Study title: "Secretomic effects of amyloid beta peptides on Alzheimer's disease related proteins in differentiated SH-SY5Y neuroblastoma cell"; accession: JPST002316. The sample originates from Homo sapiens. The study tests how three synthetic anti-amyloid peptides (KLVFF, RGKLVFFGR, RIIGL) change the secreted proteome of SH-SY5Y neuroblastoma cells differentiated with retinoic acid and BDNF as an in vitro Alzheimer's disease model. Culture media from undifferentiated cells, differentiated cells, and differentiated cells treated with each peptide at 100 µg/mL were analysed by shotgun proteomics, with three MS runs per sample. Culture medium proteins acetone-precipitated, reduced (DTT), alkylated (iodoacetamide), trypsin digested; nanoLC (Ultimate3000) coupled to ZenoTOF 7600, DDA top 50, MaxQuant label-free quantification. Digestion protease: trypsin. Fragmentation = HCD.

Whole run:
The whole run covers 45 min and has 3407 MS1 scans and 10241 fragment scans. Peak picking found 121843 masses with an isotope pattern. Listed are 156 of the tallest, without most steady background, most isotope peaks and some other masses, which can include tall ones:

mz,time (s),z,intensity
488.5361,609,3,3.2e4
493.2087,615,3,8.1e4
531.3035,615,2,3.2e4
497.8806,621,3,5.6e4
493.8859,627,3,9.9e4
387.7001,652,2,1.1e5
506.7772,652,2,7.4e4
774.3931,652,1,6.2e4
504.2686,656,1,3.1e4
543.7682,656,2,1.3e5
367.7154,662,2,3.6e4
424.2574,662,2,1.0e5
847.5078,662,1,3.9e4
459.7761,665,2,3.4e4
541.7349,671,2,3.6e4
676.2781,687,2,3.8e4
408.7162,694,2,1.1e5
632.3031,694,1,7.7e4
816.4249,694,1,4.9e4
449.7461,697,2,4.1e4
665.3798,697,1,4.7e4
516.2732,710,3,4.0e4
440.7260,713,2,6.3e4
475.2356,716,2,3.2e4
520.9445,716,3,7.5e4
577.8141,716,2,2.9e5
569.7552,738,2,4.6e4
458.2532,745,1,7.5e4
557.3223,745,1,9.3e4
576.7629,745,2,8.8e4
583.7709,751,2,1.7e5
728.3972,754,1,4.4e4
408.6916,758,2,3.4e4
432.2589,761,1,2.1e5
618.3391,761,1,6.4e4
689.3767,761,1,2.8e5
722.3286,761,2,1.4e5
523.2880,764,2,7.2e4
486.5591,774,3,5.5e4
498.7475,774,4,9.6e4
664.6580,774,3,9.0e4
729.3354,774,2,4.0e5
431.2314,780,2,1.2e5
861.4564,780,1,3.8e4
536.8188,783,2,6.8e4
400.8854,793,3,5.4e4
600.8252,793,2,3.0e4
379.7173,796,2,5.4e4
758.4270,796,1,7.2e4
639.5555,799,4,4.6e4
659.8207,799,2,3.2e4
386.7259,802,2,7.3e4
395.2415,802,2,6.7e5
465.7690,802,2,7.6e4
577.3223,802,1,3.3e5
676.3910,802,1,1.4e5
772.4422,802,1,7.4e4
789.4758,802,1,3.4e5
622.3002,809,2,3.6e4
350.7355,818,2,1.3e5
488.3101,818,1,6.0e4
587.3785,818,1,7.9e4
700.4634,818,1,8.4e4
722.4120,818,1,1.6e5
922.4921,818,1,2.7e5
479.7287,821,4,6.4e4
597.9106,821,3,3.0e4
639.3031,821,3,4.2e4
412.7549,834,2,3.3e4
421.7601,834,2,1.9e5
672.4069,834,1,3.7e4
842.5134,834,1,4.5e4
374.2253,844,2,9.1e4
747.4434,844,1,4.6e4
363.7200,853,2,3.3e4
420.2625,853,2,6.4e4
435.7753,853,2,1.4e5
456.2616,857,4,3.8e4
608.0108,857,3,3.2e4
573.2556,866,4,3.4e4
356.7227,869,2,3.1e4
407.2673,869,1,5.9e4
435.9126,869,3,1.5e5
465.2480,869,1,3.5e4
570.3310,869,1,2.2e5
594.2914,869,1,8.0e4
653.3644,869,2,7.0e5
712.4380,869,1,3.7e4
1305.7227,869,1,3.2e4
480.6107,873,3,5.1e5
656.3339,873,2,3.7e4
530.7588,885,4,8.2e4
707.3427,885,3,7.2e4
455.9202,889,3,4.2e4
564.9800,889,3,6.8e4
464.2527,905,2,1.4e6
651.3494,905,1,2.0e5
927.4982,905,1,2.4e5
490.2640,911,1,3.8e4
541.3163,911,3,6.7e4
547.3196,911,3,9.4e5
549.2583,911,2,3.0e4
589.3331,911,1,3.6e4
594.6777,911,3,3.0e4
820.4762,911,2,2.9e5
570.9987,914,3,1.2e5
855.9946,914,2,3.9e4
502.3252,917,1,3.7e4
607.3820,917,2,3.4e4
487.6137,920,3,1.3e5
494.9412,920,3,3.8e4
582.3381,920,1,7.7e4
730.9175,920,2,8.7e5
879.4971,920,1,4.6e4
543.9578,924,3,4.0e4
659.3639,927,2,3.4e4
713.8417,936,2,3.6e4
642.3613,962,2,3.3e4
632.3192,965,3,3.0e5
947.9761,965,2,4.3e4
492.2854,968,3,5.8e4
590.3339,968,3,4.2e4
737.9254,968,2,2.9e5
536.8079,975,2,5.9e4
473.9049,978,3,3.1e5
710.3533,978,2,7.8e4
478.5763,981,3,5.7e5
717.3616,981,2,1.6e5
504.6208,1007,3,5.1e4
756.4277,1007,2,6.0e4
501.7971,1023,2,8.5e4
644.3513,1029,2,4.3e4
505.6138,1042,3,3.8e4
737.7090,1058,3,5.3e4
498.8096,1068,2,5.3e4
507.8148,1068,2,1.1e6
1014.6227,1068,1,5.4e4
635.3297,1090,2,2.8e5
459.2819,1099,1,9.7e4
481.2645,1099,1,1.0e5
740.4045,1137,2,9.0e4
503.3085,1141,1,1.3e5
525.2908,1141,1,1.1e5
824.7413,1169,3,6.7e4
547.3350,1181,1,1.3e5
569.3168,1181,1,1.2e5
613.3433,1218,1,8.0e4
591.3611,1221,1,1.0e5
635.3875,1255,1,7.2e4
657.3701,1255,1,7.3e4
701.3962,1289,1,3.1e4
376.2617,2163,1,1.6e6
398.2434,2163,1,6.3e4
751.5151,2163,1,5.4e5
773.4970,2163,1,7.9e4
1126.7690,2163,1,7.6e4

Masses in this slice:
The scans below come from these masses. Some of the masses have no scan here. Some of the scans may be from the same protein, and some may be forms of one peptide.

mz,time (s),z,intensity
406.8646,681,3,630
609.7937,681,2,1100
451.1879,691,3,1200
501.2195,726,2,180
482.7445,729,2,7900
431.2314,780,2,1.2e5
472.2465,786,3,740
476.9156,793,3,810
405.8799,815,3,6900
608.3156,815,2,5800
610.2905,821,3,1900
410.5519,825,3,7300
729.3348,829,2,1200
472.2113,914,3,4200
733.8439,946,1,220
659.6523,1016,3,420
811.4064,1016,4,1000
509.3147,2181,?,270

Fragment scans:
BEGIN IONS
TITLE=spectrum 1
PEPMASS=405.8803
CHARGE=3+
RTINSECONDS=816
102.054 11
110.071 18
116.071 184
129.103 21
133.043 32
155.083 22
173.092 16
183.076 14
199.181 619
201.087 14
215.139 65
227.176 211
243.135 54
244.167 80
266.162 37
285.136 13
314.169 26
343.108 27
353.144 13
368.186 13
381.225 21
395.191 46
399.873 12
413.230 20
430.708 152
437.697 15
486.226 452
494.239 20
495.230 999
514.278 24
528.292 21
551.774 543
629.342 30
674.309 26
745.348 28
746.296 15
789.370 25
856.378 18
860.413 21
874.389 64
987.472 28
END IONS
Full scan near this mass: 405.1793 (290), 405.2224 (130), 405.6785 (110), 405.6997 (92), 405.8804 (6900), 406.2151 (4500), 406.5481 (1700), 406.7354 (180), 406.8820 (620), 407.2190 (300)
Ion assignments: 102.054 (imm. E), 110.071 (imm. H), 116.071 (y1+), 133.043 (imm. C(cam)), 173.092 (int. EA-CO), 183.076 (int. EA-H2O), 199.181 (a2+), 201.087 (int. EA), 215.139 (int. LE-CO), 227.176 (b2+), 243.135 (int. LE), 244.167 (y2+), 266.162 (int. HK), 285.136 (int. FH), 314.169 (int. LEA), 368.186 (y9+++), 381.225 (y3+), 395.191 (y6++), 399.873 (prec-H2O+++), 413.230 (int. FHK), 430.708 (y7++), 486.226 (y8-H2O++), 495.230 (y8++), 514.278 (int. TFHK), 528.292 (y4+), 551.774 (y9++), 629.342 (y5+), 789.370 (y6+), 860.413 (y7+)
Rank 1: LLEAC[Carbamidomethyl]TFHKP
Confidence in the match: confident

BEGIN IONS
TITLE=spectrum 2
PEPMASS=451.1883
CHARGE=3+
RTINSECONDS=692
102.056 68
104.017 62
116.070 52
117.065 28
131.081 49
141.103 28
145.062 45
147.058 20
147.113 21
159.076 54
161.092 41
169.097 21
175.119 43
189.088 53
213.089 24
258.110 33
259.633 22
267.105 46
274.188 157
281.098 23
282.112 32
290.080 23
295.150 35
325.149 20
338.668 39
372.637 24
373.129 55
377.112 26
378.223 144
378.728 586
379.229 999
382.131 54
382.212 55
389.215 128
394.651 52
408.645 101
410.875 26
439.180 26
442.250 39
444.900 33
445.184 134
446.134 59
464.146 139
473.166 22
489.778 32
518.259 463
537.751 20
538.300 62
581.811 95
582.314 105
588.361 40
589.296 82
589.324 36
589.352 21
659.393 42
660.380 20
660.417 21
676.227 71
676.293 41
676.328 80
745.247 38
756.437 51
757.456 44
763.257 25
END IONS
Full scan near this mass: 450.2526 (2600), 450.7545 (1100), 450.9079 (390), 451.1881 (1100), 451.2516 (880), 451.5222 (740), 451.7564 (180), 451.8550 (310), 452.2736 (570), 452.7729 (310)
Ion assignments: no ion series assigned
Rank 1: unidentified

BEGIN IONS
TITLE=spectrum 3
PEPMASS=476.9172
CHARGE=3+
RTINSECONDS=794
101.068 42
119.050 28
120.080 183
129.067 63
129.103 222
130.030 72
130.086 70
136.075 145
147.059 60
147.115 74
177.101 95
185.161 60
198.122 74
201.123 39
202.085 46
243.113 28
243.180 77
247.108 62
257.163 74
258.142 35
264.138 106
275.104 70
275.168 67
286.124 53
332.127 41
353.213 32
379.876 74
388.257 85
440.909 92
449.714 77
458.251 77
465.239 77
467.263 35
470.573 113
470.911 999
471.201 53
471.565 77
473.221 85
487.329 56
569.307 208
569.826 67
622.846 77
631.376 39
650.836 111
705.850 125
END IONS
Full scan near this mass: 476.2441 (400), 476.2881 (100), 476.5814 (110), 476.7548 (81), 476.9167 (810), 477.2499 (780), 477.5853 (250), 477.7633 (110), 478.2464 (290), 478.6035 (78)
Ion assignments: 120.080 (imm. F), 129.103 (y1-H2O+), 130.086 (y1-NH3+), 136.075 (imm. Y), 147.115 (y1+), 258.142 (y2-NH3+), 264.138 (a2+), 275.104 (b2-NH3+), 275.168 (y2+), 332.127 (b3-NH3+), 379.876 (y10+++), 388.257 (y3+), 458.251 (y8-H2O++), 467.263 (y8++), 470.911 (prec-H2O+++), 487.329 (y4+), 569.307 (y10++), 631.376 (y6+), 650.836 (y11++)
Rank 1: QYGFC[Carbamidomethyl]K[Methyl]GSVIQK
Confidence in the match: probable

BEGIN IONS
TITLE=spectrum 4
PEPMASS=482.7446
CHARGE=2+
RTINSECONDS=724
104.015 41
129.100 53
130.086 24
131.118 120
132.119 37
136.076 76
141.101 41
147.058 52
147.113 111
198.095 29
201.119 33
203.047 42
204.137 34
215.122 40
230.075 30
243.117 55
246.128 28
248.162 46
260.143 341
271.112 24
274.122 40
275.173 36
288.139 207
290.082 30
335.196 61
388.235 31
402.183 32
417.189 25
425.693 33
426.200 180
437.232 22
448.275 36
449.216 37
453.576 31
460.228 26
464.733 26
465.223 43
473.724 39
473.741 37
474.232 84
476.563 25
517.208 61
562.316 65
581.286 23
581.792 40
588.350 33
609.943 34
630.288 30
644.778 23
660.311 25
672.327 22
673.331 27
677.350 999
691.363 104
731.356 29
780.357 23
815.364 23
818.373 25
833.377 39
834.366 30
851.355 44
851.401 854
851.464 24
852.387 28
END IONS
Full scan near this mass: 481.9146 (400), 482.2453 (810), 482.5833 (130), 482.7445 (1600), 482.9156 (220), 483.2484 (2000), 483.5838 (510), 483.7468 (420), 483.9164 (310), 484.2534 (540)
Ion assignments: 130.086 (y1-NH3+), 147.113 (y1+), 230.075 (int. DN), 248.162 (y2+), 260.143 (a2+), 288.139 (b2+), 290.082 (int. C[Propionamide]D), 335.196 (y3+), 417.189 (y7-H2O++), 426.200 (y7++), 448.275 (y4+), 473.741 (prec-H2O++), 474.232 (prec-NH3++), 517.208 (b4+), 562.316 (y5+), 630.288 (b5+), 660.311 (y6-NH3+), 677.350 (y6+), 818.373 (b7+), 833.377 (y7-H2O+), 834.366 (y7-NH3+), 851.401 (y7+)
Rank 1: LC[Propionamide]DNLSTK
Confidence in the match: probable

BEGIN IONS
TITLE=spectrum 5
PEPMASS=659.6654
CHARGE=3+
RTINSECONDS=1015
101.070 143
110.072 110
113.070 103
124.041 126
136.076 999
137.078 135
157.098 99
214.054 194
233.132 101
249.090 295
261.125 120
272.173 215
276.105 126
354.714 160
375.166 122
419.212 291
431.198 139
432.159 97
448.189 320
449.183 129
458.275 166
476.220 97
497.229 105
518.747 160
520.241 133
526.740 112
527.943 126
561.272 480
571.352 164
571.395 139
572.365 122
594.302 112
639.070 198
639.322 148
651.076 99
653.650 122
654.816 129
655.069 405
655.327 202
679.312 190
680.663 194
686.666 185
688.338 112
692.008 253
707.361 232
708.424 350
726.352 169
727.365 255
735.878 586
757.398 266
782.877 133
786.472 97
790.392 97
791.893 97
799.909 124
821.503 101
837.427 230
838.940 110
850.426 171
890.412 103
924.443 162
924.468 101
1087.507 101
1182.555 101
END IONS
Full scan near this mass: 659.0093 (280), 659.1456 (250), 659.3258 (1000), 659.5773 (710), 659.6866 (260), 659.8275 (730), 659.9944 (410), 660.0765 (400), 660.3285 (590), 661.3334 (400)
Ion assignments: 101.070 (imm. Q), 110.072 (imm. H), 136.076 (imm. Y), 137.078 (imm. Y 13C), 272.173 (y2+), 354.714 (y6++), 458.275 (y4+), 571.352 (y5+), 653.650 (prec-H2O+++), 707.361 (y12++), 708.424 (y6+), 727.365 (y13-NH3++), 735.878 (y13++), 799.909 (y14++), 821.503 (y7+), 850.426 (y15++)
Rank 1: YNTQGNSNNYLHLSVPR
Confidence in the match: probable

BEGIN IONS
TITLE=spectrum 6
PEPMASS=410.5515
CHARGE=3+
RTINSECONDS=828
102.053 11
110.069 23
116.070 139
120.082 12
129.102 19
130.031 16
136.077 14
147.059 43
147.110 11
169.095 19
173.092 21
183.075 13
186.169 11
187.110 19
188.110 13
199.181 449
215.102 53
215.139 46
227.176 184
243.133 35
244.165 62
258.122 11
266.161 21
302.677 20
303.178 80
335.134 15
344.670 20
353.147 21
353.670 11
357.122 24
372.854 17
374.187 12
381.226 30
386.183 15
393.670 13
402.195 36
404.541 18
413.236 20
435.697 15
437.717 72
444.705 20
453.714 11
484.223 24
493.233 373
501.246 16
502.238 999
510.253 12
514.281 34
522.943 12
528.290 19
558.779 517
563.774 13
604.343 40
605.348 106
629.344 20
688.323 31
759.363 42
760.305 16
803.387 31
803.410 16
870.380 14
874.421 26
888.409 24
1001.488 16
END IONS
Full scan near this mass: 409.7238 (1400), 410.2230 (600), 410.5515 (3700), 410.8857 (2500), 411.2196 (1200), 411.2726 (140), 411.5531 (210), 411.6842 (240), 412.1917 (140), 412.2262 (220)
Ion assignments: no ion series assigned
Rank 1: no peptide assigned

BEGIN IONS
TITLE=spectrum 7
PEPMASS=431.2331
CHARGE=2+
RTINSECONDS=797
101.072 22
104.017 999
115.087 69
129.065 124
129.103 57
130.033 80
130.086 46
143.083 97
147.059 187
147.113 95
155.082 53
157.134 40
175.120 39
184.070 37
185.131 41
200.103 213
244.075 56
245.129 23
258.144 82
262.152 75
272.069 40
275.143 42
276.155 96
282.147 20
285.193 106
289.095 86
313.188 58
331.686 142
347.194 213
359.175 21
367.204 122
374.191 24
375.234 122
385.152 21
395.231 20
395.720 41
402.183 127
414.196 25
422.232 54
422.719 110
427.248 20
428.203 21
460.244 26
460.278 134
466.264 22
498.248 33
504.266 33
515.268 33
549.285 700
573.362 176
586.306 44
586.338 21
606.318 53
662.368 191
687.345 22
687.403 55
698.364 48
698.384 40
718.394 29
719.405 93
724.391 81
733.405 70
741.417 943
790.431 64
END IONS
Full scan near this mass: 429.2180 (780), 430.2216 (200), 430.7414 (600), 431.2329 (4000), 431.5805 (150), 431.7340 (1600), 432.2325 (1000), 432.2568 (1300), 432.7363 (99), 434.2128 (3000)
Ion assignments: no ion series assigned
Rank 1: none found

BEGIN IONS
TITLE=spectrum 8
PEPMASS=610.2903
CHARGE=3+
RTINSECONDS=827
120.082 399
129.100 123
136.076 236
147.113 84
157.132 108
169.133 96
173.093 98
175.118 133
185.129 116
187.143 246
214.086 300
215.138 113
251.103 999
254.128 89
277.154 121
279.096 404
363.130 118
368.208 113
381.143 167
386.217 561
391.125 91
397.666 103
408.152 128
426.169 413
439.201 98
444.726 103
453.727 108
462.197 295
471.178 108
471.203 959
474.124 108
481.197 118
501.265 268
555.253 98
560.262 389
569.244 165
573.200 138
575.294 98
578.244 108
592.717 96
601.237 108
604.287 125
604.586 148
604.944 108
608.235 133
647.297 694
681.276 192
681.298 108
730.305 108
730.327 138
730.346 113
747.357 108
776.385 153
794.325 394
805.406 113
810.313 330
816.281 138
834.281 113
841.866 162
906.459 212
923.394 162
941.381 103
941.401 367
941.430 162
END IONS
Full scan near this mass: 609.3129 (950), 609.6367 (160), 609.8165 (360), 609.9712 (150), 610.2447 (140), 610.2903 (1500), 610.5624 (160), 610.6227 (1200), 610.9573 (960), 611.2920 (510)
Ion assignments: 136.076 (imm. Y), 147.113 (y1+), 157.132 (a2+), 185.129 (b2+), 444.726 (b8-H2O++), 453.727 (b8++), 462.197 (y7++), 501.265 (b9-H2O++), 604.287 (prec-H2O+++), 681.276 (y5+), 805.406 (b7+), 810.313 (y6+), 841.866 (b14++), 906.459 (b8+), 923.394 (y7+)
Rank 1: LAKEYEATLEE[Methyl]C[Carbamidomethyl]C[Carbamidomethyl]AK
Confidence in the match: unlikely

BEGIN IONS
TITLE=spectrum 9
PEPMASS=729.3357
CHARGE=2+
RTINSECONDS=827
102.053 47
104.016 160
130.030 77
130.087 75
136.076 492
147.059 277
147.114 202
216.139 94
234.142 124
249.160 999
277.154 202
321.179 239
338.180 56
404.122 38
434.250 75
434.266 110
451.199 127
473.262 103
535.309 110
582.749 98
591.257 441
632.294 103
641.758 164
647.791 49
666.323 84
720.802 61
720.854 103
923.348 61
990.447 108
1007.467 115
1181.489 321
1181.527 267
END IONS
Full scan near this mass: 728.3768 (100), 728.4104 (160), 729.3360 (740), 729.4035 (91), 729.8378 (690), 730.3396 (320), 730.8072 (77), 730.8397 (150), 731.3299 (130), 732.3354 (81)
Ion assignments: no ion series assigned
Rank 1: not identified

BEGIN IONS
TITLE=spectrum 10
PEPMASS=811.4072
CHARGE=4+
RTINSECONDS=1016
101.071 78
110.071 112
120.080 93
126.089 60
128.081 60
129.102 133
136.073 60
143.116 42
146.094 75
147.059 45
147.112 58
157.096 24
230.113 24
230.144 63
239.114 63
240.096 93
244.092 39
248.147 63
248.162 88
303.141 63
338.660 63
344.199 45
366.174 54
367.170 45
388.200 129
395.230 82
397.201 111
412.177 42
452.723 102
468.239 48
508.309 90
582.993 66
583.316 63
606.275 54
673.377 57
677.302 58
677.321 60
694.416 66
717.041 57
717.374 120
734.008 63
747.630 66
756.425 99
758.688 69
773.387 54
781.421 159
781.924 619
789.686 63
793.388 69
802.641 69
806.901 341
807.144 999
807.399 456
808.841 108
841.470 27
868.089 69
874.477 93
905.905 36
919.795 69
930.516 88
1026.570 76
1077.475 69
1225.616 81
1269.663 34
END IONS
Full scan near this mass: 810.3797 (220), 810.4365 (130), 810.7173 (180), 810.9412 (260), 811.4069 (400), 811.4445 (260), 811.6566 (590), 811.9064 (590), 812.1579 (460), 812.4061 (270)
Ion assignments: 101.071 (a1+), 110.071 (imm. H), 120.080 (imm. F), 129.102 (y1-H2O+), 147.112 (y1+), 230.113 (int. QT), 239.114 (b2-H2O+), 240.096 (b2-NH3+), 244.092 (int. QD), 248.162 (y2+), 303.141 (b5-H2O++), 338.660 (b6-H2O++), 367.170 (int. TQH), 388.200 (b7-H2O++), 395.230 (y3+), 397.201 (b7++), 452.723 (b8-H2O++), 508.309 (y4+), 582.993 (y15+++), 677.302 (b6-NH3+), 694.416 (y6+), 717.041 (y18+++), 717.374 (y18+++ 13C), 758.688 (b20+++), 793.388 (b7+), 806.901 (prec-H2O++++), 807.144 (prec-NH3++++), 807.399 (prec-NH3++++ 13C), 808.841 (b14-NH3++), 841.470 (y7+), 919.795 (y24+++), 930.516 (y16++), 1026.570 (y9+), 1077.475 (b10-NH3+), 1225.616 (y21++), 1269.663 (y11+)
Rank 1: QQTQHAVEGDC[Carbamidomethyl]D[Methyl]IHVLKQDGQFSVLFTK
Confidence in the match: unlikely
Could also be: QQTQHAVE[Methyl]GDC[Carbamidomethyl]DIHVLKQDGQFSVLFTK (unlikely); QQTQHAVEGD[Methyl]C[Carbamidomethyl]DIHVLKQDGQFSVLFTK (unlikely)

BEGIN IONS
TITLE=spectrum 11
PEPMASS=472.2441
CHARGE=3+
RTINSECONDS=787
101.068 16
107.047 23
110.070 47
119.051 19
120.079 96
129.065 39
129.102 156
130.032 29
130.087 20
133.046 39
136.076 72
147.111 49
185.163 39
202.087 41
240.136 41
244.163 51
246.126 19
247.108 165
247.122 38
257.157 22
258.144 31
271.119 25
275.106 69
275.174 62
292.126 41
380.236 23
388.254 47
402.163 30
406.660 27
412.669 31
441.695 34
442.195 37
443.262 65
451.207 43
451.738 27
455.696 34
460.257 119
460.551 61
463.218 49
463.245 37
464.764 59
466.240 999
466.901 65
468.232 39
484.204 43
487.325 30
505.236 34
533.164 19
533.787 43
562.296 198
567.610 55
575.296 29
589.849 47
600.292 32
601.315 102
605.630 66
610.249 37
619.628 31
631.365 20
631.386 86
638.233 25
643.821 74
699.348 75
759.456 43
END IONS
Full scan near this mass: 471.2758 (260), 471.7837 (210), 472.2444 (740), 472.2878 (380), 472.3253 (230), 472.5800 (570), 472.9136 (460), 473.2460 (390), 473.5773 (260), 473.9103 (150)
Compared with scan 3, this peptide measures about 14.02 Da lighter. Recurring here: that scan's y1+, y2+, y3+, y4+ and y6+. Shifted by that mass, divided by the ion's charge: scan 3's y8++ to 460.257, y10++ to 562.296, y11++ to 643.821.
Ion assignments: 120.079 (imm. F), 129.102 (y1-H2O+), 130.087 (y1-NH3+), 136.076 (imm. Y), 147.111 (y1+), 244.163 (y4++), 257.157 (y2-H2O+), 258.144 (y2-NH3+), 275.106 (b2-NH3+), 275.174 (y2+), 292.126 (b2+), 380.236 (y7++), 388.254 (y3+), 412.669 (b7-NH3++), 451.738 (y8-NH3++), 455.696 (b8-H2O++), 460.257 (y8++), 466.240 (prec-H2O+++), 487.325 (y4+), 505.236 (b9-H2O++), 533.787 (y9++), 562.296 (y10++), 631.386 (y6+), 638.233 (b5-H2O+), 643.821 (y11++), 759.456 (y7+)
Rank 1: QYGFC[Carbamidomethyl]KGSVIQK
Confidence in the match: confident

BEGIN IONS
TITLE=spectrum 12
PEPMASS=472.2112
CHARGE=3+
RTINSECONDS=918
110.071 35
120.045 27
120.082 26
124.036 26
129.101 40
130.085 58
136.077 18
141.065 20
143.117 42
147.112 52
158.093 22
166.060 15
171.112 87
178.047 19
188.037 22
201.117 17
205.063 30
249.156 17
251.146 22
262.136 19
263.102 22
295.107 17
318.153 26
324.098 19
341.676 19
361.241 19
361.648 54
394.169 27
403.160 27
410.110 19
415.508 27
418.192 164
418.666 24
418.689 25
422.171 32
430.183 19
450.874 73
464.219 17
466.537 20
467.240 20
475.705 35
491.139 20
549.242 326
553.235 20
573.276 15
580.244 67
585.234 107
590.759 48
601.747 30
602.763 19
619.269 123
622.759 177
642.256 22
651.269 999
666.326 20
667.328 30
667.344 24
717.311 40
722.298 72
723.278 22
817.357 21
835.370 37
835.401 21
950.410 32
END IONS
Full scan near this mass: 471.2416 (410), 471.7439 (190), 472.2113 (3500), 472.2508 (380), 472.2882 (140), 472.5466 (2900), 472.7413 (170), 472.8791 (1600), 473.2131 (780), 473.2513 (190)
Ion assignments: 110.071 (imm. H), 120.082 (imm. F), 129.101 (y1-H2O+), 130.085 (y1-NH3+), 136.077 (imm. Y), 143.117 (a2+), 147.112 (y1+), 171.112 (b2+), 205.063 (int. GM[Oxidation]), 262.136 (y2+), 263.102 (int. FD), 318.153 (b3+), 361.648 (y5++), 415.508 (y9+++), 418.192 (y6++), 422.171 (y3+), 450.874 (prec-CH4SO+++), 466.537 (prec-NH3+++), 475.705 (y7++), 549.242 (y8++), 580.244 (b5+), 585.234 (y4+), 590.759 (y9-CH4SO++), 619.269 (y10-CH4SO++), 622.759 (y9++), 642.256 (y10-H2O++), 651.269 (y10++), 722.298 (y5+), 817.357 (y6-H2O+), 835.370 (y6+), 950.410 (y7+)
Rank 1: LGM[Oxidation]FDLHYC[Carbamidomethyl]DK
Confidence in the match: confident

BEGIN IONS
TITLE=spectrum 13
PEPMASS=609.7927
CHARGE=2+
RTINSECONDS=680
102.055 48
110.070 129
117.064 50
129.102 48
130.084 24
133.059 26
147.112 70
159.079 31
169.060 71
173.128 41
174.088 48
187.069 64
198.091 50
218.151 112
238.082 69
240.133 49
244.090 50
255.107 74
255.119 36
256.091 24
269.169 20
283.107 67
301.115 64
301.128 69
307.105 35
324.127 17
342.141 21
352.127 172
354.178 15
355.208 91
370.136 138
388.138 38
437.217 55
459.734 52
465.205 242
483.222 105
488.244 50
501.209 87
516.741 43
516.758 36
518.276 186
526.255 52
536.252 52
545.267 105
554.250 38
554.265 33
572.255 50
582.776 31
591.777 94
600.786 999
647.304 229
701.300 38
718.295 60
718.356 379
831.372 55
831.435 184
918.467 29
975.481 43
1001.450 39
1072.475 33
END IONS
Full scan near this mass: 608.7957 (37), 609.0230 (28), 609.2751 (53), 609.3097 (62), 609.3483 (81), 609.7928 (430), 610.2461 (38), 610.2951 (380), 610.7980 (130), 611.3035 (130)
Ion assignments: 102.055 (a1+), 110.070 (imm. H), 129.102 (y1-H2O+), 130.084 (y1-NH3+), 147.112 (y1+), 159.079 (a2+), 169.060 (b2-H2O+), 187.069 (b2+), 218.151 (y2+), 244.090 (b3+), 283.107 (b4-H2O+), 301.115 (b4+), 301.128 (int. YH), 355.208 (y3+), 370.136 (b5-H2O+), 459.734 (y8++), 483.222 (b6-H2O+), 488.244 (y9++), 501.209 (int. AEYH), 516.758 (y10++), 518.276 (y4+), 545.267 (y11++), 554.250 (b7-H2O+), 600.786 (prec-H2O++), 647.304 (y5+), 701.300 (b8+), 718.356 (y6+), 831.435 (y7+), 918.467 (y8+), 975.481 (y9+), 1001.450 (b10+), 1072.475 (b11+)
Rank 1: EGGGSLAEYHAK
Confidence in the match: confident

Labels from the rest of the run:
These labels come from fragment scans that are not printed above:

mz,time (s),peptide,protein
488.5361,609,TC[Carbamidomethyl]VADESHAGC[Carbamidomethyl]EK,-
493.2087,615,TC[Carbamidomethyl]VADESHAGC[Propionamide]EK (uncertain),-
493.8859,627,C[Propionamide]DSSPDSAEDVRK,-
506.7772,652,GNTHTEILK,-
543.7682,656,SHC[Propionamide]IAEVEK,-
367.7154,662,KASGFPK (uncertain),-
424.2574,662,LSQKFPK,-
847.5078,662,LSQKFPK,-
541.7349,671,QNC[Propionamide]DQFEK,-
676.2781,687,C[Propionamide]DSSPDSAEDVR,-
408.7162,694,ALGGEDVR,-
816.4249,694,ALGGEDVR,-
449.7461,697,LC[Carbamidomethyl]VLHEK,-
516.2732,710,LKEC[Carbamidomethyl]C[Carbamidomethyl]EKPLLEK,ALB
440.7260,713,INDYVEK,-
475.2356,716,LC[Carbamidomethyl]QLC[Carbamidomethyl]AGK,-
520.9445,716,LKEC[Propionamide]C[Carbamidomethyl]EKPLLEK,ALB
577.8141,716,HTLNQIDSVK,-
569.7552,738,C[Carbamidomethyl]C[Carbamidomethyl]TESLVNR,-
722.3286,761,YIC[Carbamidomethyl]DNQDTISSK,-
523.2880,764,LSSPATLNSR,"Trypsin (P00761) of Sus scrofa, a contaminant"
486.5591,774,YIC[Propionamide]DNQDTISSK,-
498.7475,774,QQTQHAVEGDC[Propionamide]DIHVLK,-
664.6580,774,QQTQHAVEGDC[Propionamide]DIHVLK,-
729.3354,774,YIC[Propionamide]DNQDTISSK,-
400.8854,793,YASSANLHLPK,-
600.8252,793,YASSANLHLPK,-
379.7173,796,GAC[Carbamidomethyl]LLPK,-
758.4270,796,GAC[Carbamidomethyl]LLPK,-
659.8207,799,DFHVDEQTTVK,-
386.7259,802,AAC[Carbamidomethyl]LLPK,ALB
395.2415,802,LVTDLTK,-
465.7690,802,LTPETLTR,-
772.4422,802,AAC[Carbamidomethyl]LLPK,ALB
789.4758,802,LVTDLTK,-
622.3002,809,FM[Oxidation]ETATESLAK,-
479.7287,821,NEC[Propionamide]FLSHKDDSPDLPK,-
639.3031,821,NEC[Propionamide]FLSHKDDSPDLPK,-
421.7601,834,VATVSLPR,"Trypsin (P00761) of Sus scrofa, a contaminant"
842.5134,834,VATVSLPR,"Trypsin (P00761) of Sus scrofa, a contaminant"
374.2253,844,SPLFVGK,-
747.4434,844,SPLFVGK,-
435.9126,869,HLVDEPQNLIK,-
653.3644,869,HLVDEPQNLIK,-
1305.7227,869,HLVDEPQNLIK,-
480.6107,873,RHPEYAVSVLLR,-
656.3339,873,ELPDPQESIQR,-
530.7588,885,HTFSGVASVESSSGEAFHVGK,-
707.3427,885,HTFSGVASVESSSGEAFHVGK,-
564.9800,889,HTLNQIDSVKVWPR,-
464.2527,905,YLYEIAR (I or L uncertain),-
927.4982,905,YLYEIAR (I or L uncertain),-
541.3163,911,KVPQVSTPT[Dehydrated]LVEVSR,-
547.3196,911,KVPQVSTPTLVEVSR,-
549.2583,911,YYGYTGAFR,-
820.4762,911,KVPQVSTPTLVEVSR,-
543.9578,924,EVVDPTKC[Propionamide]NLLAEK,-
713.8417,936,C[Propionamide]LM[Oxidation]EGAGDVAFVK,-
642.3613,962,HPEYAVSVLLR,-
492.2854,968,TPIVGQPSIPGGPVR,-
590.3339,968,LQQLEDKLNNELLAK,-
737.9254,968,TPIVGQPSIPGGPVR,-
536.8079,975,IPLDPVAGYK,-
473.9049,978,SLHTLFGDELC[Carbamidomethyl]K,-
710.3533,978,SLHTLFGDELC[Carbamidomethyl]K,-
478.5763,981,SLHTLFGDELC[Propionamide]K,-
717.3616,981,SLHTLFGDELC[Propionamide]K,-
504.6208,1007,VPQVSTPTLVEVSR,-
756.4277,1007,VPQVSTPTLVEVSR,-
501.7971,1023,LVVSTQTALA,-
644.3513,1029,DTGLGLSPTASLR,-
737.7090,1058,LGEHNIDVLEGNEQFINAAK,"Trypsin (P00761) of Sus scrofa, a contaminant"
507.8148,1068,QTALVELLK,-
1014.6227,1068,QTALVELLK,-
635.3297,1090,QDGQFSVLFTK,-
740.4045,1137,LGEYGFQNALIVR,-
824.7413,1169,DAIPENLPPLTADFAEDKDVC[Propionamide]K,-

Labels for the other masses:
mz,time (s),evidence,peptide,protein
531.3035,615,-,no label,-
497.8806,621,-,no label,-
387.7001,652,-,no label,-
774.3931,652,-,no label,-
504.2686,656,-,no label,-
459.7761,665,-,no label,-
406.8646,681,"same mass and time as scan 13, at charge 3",EGGGSLAEYHAK,-
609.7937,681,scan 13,EGGGSLAEYHAK,-
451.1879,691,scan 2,no label,-
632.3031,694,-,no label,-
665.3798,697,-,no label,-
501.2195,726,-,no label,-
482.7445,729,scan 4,LC[Propionamide]DNLSTK,-
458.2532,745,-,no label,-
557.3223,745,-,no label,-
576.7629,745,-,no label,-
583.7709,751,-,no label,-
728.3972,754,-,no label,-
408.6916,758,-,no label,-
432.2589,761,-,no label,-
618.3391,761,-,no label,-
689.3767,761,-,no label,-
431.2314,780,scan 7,no label,-
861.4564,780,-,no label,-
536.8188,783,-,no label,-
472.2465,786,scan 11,QYGFC[Carbamidomethyl]KGSVIQK,-
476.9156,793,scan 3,QYGFC[Carbamidomethyl]K[Methyl]GSVIQK,-
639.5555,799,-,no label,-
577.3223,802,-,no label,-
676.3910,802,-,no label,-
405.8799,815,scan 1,LLEAC[Carbamidomethyl]TFHKP,-
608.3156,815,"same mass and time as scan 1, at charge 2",LLEAC[Carbamidomethyl]TFHKP,-
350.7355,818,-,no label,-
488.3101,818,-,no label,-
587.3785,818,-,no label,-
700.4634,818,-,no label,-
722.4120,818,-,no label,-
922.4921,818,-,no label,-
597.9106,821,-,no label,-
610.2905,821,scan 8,LAKEYEATLEE[Methyl]C[Carbamidomethyl]C[Carbamidomethyl]AK (only a guess),-
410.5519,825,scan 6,no label,-
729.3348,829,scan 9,no label,-
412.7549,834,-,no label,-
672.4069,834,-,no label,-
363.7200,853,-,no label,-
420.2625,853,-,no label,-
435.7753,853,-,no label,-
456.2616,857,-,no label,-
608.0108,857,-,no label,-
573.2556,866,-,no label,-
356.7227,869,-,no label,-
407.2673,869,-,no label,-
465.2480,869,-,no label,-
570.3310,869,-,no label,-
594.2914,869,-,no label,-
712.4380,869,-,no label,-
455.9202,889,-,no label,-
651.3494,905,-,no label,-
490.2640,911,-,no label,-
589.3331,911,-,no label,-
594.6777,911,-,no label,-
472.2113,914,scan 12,LGM[Oxidation]FDLHYC[Carbamidomethyl]DK,-
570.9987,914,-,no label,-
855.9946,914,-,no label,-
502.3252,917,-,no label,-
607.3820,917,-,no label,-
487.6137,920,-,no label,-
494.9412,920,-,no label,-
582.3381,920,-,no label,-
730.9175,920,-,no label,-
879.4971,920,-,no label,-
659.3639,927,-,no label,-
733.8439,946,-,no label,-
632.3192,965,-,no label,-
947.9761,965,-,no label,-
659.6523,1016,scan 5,YNTQGNSNNYLHLSVPR,-
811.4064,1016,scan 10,QQTQHAVEGDC[Carbamidomethyl]D[Methyl]IHVLKQDGQFSVLFTK (only a guess),-
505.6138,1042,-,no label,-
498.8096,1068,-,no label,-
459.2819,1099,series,"likely an ethoxylated polymer, in a series with steps of C2H4O",-
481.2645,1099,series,"likely an ethoxylated polymer, in a series with steps of C2H4O",-
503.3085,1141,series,"likely an ethoxylated polymer, in a series with steps of C2H4O",-
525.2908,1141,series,"likely an ethoxylated polymer, in a series with steps of C2H4O",-
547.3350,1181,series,"likely an ethoxylated polymer, in a series with steps of C2H4O",-
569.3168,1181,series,"likely an ethoxylated polymer, in a series with steps of C2H4O",-
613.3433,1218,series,"likely an ethoxylated polymer, in a series with steps of C2H4O",-
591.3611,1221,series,"likely an ethoxylated polymer, in a series with steps of C2H4O",-
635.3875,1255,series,"likely an ethoxylated polymer, in a series with steps of C2H4O",-
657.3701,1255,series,"likely an ethoxylated polymer, in a series with steps of C2H4O",-
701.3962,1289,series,"likely an ethoxylated polymer, in a series with steps of C2H4O",-
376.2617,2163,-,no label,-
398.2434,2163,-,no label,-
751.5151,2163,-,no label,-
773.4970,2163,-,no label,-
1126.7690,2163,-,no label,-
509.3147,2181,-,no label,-